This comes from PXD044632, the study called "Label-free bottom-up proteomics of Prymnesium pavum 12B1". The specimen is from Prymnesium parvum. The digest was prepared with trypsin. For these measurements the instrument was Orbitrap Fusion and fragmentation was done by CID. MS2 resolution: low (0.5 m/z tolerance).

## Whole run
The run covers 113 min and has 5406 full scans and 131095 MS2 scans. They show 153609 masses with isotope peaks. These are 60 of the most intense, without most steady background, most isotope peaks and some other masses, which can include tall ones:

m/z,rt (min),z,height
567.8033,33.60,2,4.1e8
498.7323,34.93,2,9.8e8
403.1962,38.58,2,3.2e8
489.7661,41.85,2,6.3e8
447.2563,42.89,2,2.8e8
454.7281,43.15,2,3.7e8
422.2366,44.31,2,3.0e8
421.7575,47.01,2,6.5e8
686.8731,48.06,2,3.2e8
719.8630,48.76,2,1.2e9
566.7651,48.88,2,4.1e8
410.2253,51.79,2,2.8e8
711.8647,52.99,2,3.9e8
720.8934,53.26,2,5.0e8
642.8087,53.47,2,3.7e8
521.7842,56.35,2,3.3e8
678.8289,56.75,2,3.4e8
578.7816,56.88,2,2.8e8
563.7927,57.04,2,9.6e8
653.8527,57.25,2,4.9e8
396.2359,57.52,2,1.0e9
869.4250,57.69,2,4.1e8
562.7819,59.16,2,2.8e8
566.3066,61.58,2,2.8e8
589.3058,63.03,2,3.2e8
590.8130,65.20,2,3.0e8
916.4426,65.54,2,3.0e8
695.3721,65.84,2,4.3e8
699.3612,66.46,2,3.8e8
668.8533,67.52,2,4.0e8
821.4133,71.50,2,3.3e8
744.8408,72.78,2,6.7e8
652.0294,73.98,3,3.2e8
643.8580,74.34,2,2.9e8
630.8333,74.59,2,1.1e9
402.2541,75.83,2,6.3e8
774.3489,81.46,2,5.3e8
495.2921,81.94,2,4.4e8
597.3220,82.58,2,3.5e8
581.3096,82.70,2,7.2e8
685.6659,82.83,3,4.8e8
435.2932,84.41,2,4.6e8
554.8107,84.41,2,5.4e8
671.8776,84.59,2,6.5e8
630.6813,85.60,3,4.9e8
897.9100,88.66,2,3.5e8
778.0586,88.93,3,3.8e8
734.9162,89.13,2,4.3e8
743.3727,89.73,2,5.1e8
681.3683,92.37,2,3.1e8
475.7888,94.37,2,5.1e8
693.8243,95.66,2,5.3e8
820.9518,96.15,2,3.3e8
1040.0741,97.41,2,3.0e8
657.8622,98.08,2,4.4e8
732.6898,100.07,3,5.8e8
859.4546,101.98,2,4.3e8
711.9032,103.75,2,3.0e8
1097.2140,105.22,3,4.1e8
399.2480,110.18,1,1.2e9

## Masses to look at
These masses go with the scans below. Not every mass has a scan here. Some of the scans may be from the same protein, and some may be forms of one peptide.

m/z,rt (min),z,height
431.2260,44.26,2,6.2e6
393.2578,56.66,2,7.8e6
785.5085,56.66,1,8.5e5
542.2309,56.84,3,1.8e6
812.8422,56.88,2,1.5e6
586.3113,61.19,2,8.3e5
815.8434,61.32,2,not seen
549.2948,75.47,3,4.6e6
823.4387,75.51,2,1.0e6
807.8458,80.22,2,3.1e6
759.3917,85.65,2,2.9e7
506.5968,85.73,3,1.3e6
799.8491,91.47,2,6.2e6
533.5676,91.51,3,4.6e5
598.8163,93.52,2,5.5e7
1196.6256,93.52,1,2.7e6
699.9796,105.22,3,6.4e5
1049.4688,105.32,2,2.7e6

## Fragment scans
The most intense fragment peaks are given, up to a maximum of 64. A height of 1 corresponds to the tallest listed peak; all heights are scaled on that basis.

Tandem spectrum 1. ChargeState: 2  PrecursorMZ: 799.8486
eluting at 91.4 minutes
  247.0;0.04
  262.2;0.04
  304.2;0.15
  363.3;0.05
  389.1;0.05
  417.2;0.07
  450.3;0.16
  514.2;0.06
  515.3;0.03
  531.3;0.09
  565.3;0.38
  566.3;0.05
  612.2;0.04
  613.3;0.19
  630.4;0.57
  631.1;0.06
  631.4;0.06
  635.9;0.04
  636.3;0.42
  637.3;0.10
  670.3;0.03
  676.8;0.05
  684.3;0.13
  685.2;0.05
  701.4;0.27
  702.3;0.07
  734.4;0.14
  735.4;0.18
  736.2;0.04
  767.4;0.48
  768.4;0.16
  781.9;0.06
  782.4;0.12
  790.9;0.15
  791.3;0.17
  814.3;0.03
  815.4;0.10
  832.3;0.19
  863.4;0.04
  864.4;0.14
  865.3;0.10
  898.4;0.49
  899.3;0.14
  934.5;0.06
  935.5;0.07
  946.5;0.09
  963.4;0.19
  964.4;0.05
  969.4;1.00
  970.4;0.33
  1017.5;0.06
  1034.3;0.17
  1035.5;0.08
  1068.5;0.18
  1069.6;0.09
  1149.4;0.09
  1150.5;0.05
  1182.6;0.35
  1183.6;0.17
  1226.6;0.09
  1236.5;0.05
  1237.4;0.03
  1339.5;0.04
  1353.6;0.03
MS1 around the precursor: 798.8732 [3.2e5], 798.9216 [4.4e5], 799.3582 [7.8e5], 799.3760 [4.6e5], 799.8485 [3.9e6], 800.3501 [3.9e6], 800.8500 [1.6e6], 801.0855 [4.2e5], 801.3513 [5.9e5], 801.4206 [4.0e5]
Peak identities: y2 262.2 | y3 363.3 | y4 450.3 | y5 565.3 | y6 636.3 | y7 767.4 | y8 898.4 | y9 969.4 | y10 1068.5 | y11 1182.6 | y13++ 676.8 | b2 247.0 | b3 304.2 | b4 417.2 | b5 531.3 | b6 630.4 | b7 701.4 | b8 832.3 | b9 963.4 | b10 1034.3 | b11 1149.4 | b12 1236.5 | b5-NH3 514.2 | b6-H2O 612.2 | b6-NH3 613.3 | b7-NH3 684.3 | b8-NH3 815.4 | b9-NH3 946.5 | b10-NH3 1017.5 | a4 389.1 | a9 935.5 | parent-H2O++ 790.9 | y5 13C 566.3 | y6 13C 637.3 | b7-NH3 13C 685.2 | b7 13C 702.3 | y7 13C 768.4 | y8 13C 899.3 | b9 13C 964.4 | y9 13C 970.4 | b10 13C 1035.5 | y10 13C 1069.6 | b11 13C 1150.5 | y11 13C 1183.6 | b12 13C 1237.4
Interpretation: DMGLNVAMMADSTSR
ID confidence: 99%

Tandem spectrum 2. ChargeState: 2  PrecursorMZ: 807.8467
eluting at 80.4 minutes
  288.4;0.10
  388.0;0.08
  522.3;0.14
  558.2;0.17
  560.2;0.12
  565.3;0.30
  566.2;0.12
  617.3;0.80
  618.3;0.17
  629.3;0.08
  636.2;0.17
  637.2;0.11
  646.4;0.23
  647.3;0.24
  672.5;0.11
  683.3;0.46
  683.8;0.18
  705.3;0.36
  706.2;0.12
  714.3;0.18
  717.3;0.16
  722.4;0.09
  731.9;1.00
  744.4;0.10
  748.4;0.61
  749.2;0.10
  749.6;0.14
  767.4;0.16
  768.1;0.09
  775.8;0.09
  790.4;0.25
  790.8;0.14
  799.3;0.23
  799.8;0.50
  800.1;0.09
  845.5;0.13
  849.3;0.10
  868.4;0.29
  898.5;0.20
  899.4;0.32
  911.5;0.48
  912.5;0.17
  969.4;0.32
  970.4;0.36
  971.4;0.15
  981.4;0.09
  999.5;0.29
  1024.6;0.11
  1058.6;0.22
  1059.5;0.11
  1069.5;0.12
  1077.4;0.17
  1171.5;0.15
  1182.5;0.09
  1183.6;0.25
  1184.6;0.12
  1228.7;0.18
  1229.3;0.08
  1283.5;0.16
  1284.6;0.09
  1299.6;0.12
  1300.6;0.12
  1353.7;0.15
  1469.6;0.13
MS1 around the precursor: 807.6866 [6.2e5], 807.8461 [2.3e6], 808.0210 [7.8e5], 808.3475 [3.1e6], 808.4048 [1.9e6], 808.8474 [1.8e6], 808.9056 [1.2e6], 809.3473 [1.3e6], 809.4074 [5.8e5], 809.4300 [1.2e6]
Relative to scan 1, the neutral mass is about 16.00 Da heavier. Recurring here: scan 1's y5, y6, y7, y8, y9 and y11. Shifted by that mass: that scan's b6 to 646.4, b7 to 717.3.
Peak identities: y5 565.3 | y6 636.2 | y7 767.4 | y8 898.5 | y9 969.4 | y11 1182.5 | b6 646.4 | b7 717.3 | b13 1353.7 | b6-NH3 629.3 | parent-NH3++ 799.8 | y5 13C 566.2
Interpretation: DM(+15.99)GLNVAMMADSTSR
ID confidence: 90%

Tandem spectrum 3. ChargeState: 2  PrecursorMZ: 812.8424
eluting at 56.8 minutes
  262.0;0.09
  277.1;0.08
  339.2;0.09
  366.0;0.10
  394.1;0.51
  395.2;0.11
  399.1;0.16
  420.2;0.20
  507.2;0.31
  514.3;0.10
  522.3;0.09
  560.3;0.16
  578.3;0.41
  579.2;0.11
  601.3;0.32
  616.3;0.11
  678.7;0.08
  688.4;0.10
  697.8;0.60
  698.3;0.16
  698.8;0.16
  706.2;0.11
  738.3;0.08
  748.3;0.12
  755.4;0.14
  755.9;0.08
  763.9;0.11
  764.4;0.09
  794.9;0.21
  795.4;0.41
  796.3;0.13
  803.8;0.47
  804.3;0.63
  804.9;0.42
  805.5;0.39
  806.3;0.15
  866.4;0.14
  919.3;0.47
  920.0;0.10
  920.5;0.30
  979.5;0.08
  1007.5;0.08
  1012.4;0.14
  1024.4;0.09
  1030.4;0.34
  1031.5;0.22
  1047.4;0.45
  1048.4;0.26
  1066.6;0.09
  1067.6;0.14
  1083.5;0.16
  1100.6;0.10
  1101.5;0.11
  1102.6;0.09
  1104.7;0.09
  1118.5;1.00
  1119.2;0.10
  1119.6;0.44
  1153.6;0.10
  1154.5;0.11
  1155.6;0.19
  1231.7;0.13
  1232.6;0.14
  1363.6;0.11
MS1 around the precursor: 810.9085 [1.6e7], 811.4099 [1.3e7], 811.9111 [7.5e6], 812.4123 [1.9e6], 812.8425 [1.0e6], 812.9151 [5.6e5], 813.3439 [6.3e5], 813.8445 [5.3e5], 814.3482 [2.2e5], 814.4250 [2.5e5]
Peak identities: y2 262.0 | y3 399.1 | y4 514.3 | y5 601.3 | y6 748.3 | y8 919.3 | y9 1047.4 | y10 1118.5 | y11 1231.7 | y11++ 616.3 | y12++ 697.8 | y13++ 755.4 | b3 394.1 | b4 507.2 | b5 578.3 | b6 706.2 | b9 1024.4 | b12 1363.6 | y9-NH3 1030.4 | b9-NH3 1007.5 | a10 1083.5 | parent-H2O++ 804.3 | b3 13C 395.2 | b5 13C 579.2 | y9-NH3 13C 1031.5 | y9 13C 1048.4
Interpretation: DDYLAQNGFSDHDK
ID confidence: 99%

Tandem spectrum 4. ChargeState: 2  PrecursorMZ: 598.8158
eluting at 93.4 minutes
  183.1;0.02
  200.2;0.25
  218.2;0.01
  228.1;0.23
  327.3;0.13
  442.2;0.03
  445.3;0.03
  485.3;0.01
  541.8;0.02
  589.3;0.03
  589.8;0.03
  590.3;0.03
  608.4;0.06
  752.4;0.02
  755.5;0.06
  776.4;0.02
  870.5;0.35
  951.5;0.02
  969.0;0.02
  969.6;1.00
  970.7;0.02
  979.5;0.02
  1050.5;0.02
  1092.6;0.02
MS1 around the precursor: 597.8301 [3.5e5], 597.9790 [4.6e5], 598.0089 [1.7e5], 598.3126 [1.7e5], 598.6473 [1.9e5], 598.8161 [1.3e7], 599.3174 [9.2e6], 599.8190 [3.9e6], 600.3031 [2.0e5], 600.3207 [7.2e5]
Peak identities: y2 218.2 | y4 445.3 | y5 608.4 | y6 755.5 | y7 870.5 | y8 969.6 | b2 228.1 | b3 327.3 | b4 442.2 | b5 589.3 | b6 752.4 | b8 979.5 | b9 1050.5 | a2 or y2-H2O 200.2 | parent-H2O++ 589.8 | y8 13C 970.7
Interpretation: NIVDFYNLAK
ID confidence: 99%

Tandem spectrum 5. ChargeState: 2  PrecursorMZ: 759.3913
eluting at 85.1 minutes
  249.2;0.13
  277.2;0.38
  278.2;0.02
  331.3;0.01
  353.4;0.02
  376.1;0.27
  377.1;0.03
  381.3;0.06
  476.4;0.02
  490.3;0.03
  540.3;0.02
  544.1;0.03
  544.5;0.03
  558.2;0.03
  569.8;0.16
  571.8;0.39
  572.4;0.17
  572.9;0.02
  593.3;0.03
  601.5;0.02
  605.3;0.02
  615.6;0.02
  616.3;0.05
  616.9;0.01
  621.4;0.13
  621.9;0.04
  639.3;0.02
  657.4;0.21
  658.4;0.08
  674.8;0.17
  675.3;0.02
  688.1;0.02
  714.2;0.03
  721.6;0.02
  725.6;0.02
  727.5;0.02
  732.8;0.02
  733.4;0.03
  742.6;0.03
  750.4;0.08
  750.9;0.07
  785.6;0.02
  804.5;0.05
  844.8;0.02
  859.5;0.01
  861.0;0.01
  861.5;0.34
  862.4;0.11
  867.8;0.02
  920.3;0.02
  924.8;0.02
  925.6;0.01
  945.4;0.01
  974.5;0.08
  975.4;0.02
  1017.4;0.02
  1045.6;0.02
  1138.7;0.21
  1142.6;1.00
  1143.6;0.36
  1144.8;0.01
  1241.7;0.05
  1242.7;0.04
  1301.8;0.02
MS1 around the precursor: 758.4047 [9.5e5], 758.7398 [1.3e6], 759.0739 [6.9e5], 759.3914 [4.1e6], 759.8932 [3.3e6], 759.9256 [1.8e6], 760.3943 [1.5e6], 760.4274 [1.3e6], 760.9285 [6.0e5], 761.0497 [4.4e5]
Peak identities: y5 605.3 | y6 733.4 | y7 804.5 | y8 861.5 | y9 974.5 | y10 1045.6 | y11 1142.6 | y11++ 571.8 | y12 1241.7 | y12++ 621.4 | b2 277.2 | b3 376.1 | b5 544.5 | b6 657.4 | b12 1242.7 | a2 249.2 | parent-H2O++ 750.4 | b3 13C 377.1 | b6 13C 658.4 | y8 13C 862.4 | y9 13C 975.4 | y11 13C 1143.6
Interpretation: FEVPAIGAQESLEK
ID confidence: 99%

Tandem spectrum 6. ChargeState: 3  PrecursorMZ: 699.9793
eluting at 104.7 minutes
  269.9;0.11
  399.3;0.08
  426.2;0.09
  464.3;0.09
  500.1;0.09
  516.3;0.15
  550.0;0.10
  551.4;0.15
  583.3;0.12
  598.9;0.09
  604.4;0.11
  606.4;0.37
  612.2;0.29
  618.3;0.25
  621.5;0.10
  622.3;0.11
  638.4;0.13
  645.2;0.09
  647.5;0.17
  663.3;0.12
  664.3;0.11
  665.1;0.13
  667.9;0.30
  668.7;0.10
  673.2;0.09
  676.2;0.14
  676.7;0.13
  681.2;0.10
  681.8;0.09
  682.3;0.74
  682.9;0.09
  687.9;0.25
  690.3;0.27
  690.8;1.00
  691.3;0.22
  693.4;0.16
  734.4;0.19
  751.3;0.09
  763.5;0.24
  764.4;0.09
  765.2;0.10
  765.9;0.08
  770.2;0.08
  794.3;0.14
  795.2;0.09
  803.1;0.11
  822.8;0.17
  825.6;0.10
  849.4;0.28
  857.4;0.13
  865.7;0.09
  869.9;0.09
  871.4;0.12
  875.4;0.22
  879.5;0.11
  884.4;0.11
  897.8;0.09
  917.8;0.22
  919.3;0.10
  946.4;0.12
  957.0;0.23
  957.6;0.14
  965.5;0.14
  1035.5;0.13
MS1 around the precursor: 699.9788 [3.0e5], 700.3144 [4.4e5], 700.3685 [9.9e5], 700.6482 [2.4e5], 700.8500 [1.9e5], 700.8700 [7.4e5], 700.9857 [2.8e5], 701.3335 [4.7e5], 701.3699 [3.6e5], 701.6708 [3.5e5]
Peak identities: y4 516.3 | y5 663.3 | y15++ 957.6 | b5 583.3 | b8 946.4 | y10++ or b10++ 612.2 | b7-H2O or y7-H2O 857.4 | y7 or b7 875.4
Interpretation: ALDPWYEANYPDFPPM(+15.99)R
ID confidence: 90%

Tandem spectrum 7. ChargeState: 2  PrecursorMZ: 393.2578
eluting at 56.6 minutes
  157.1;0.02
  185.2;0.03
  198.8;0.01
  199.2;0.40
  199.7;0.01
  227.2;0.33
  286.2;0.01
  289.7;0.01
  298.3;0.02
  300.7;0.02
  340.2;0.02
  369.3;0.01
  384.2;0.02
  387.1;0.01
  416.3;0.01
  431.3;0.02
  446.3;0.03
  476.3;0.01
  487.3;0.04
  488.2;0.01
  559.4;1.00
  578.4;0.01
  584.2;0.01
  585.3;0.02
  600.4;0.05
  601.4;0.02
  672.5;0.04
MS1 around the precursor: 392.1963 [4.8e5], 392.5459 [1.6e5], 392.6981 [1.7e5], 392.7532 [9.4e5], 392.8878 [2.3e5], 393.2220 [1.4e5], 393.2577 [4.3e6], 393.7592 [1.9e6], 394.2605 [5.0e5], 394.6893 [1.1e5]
Peak identities: y4 446.3 | y5 559.4 | y6 672.5 | b2 227.2 | a2 199.2
Interpretation: LILEVAK
ID confidence: 85%

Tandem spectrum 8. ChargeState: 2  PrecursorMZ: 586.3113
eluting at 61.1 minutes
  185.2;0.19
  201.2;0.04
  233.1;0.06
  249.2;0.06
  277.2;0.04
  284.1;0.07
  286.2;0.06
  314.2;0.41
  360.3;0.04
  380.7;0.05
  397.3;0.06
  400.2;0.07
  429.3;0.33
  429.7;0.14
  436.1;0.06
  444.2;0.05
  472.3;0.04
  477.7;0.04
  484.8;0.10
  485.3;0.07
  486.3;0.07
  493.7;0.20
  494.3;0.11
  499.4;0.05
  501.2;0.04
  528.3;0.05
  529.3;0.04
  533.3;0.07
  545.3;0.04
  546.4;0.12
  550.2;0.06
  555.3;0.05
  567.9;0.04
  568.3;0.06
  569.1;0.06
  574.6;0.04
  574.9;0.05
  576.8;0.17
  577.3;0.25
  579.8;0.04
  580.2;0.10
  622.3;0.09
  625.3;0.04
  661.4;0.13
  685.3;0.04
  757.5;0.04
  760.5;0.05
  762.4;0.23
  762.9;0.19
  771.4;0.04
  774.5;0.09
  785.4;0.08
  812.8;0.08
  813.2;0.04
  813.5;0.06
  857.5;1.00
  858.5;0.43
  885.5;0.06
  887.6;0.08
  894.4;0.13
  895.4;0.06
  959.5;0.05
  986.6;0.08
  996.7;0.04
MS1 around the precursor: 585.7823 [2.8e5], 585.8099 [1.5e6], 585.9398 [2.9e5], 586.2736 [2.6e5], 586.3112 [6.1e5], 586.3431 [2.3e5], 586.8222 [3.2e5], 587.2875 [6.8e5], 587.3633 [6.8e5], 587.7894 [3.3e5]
Peak identities: none made
Interpretation: unassigned

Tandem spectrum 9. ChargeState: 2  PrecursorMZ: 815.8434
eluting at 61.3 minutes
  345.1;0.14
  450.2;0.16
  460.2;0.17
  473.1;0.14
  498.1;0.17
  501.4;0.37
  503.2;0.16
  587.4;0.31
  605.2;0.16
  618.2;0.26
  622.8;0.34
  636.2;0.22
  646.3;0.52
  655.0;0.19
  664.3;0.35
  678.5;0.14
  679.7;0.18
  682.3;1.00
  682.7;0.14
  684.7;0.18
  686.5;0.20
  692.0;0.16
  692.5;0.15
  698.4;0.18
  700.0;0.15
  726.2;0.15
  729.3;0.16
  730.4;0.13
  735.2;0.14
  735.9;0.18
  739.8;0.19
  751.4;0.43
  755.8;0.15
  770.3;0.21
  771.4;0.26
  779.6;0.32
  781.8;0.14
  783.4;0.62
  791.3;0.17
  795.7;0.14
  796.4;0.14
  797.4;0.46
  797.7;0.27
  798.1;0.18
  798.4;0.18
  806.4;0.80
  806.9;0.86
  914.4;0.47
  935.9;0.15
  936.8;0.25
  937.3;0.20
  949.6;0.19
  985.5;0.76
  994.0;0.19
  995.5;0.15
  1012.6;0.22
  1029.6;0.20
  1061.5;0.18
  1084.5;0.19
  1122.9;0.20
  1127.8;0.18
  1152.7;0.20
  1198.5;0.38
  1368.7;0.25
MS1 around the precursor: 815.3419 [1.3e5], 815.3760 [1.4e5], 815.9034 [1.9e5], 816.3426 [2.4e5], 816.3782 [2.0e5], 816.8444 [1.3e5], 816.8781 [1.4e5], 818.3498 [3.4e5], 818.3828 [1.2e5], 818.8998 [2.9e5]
Relative to scan 2, this peptide measures about 15.99 Da heavier. Shared peaks include scan 2's b6 and y6. Moved by the same mass: scan 2's y7 to 783.4, y8 to 914.4, y9 to 985.5, y11 to 1198.5.
Peak identities: y4 450.2 | y6 636.2 | y7 783.4 | y8 914.4 | y9 985.5 | y10 1084.5 | y11 1198.5 | y13 1368.7 | b6 646.3 | b9 995.5 | a6 or y6-H2O 618.2 | parent-H2O++ 806.9
Interpretation: DM(+15.99)GLNVAMM(+15.99)ADSTSR
ID confidence: 98%

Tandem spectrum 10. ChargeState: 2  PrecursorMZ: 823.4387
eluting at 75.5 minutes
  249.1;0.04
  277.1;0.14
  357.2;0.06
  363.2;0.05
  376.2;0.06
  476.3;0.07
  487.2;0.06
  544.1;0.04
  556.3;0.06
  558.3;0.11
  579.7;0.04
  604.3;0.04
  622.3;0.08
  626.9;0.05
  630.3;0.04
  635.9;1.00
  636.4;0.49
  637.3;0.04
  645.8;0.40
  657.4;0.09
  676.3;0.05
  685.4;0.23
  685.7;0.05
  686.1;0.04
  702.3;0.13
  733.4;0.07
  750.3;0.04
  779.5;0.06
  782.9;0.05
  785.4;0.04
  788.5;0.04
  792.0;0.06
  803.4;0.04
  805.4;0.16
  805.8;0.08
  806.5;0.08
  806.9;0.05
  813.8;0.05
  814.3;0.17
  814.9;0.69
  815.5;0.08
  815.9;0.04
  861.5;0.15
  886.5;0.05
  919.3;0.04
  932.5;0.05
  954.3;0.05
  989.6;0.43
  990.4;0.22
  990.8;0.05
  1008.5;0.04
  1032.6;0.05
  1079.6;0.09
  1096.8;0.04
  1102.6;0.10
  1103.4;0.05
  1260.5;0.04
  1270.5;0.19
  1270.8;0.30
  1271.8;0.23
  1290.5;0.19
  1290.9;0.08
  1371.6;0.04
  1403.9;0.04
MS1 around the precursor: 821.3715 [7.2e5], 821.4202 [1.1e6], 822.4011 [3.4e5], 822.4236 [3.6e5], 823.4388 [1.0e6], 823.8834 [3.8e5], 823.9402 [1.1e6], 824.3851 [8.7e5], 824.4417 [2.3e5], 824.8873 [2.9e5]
Relative to scan 5, this peptide measures about 128.09 Da heavier. Shared peaks include scan 5's b2, b3 and b6. Shifted by that mass: scan 5's y5 to 733.4 (y6 here), y6 to 861.5 (y7 here), y7 to 932.5 (y8 here), y8 to 989.6 (y9 here), y9 to 1102.6 (y10 here).
Peak identities: y5 604.3 | y6 733.4 | y7 861.5 | y8 932.5 | y9 989.6 | y10 1102.6 | y12 1270.8 | y12++ 635.9 | y13++ 685.4 | b2 277.1 | b3 376.2 | b6 657.4 | b8 785.4 | b13 1371.6 | a2 249.1 | parent-H2O++ 814.9 | y9 13C 990.4 | y12 13C 1271.8
Interpretation: FEVPAIGAQESLEKK
ID confidence: 99%

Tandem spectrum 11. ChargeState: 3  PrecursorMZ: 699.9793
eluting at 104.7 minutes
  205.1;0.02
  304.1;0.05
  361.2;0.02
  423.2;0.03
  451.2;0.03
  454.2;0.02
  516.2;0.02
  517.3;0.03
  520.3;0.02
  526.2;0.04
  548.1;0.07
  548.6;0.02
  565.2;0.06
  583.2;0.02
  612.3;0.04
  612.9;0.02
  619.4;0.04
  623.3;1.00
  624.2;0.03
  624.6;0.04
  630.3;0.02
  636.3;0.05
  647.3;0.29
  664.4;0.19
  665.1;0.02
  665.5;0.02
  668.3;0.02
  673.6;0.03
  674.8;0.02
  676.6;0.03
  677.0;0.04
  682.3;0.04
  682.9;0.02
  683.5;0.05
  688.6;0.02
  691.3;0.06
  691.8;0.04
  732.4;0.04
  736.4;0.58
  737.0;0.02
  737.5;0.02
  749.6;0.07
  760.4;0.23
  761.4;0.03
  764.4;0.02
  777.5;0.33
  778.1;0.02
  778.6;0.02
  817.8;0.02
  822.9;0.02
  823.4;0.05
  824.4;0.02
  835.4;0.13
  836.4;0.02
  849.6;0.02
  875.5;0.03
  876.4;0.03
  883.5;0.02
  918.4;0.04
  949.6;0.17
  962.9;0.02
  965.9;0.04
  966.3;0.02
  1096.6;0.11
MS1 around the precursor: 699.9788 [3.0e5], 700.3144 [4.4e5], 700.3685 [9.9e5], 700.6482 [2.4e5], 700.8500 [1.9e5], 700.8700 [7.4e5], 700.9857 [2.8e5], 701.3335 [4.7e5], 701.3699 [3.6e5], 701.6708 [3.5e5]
Peak identities: y11++ 677.0 | y2-H2O 304.1 | y6-H2O 760.4 | b5-H2O 565.2
Interpretation: ALDPWYEANYPDFPPM(+15.99)R
ID confidence: 90%

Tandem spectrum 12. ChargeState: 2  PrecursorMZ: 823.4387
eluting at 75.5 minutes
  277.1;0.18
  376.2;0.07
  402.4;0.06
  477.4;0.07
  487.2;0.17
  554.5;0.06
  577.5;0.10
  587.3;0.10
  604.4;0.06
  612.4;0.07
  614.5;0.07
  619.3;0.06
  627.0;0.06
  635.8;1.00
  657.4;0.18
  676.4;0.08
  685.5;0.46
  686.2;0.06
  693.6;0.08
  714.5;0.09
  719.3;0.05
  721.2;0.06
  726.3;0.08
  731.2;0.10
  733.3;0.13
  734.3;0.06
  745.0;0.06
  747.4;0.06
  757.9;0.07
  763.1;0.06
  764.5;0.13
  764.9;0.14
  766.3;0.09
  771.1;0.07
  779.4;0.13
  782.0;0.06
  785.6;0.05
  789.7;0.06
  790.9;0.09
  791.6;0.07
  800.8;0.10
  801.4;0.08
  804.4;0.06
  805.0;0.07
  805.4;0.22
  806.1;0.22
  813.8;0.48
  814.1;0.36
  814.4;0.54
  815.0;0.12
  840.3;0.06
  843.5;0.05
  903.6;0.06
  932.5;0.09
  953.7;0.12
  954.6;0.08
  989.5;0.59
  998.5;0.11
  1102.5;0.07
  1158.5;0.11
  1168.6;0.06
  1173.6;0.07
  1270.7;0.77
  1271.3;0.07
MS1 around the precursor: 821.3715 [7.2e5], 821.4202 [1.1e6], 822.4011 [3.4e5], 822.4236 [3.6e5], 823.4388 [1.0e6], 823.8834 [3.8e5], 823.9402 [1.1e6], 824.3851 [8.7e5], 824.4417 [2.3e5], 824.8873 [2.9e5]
Same precursor as scan 10 and at about the same time. Shared peaks include scan 10's b3, b6, y5, y8, y9, y12, y12++ and y13++.
Peak identities: y5 604.4 | y8 932.5 | y9 989.5 | y11 1173.6 | y12 1270.7 | y12++ 635.8 | y13++ 685.5 | b2 277.1 | b3 376.2 | b6 657.4 | b7 714.5 | y7-H2O 843.5 | y11++ or y5-NH3 587.3 | parent-H2O++ 814.4
Interpretation: FEVPAIGAQESLEKK
ID confidence: 99%

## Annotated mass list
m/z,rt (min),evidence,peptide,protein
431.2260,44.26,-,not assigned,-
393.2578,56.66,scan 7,LILEVAK,H(+)-transporting two-sector ATPase (A0AB34IDL3)
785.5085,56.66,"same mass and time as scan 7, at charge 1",LILEVAK,H(+)-transporting two-sector ATPase (A0AB34IDL3)
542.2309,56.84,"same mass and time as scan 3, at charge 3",DDYLAQNGFSDHDK,H(+)-transporting two-sector ATPase (A0AB34IDL3)
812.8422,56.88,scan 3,DDYLAQNGFSDHDK,H(+)-transporting two-sector ATPase (A0AB34IDL3)
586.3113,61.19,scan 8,not assigned,-
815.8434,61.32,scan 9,DM(+15.99)GLNVAMM(+15.99)ADSTSR,H(+)-transporting two-sector ATPase (A0AB34IDL3)
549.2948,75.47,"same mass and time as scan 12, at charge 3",FEVPAIGAQESLEKK,H(+)-transporting two-sector ATPase (A0AB34IDL3)
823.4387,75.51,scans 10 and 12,FEVPAIGAQESLEKK,H(+)-transporting two-sector ATPase (A0AB34IDL3)
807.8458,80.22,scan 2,DM(+15.99)GLNVAMMADSTSR,H(+)-transporting two-sector ATPase (A0AB34IDL3)
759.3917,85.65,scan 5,FEVPAIGAQESLEK,H(+)-transporting two-sector ATPase (A0AB34IDL3)
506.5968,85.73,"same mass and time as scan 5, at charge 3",FEVPAIGAQESLEK,H(+)-transporting two-sector ATPase (A0AB34IDL3)
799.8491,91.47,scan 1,DMGLNVAMMADSTSR,H(+)-transporting two-sector ATPase (A0AB34IDL3)
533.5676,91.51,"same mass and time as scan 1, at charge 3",DMGLNVAMMADSTSR,H(+)-transporting two-sector ATPase (A0AB34IDL3)
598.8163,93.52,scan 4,NIVDFYNLAK,H(+)-transporting two-sector ATPase (A0AB34IDL3)
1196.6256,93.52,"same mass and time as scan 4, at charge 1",NIVDFYNLAK,H(+)-transporting two-sector ATPase (A0AB34IDL3)
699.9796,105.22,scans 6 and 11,ALDPWYEANYPDFPPM(+15.99)R,H(+)-transporting two-sector ATPase (A0AB34IDL3)
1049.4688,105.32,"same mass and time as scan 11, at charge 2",ALDPWYEANYPDFPPM(+15.99)R,H(+)-transporting two-sector ATPase (A0AB34IDL3)

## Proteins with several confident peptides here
- Scans 1, 2, 3, 4, 5, 6, 7, 9, 10, 11 and 12: 7 peptides of H(+)-transporting two-sector ATPase (AB1Y20_014614, A0AB34IDL3). These scans cover residues 325-339, 446-462, 493-499, 503-516, 529-538 and 571-585 of its 602 residues.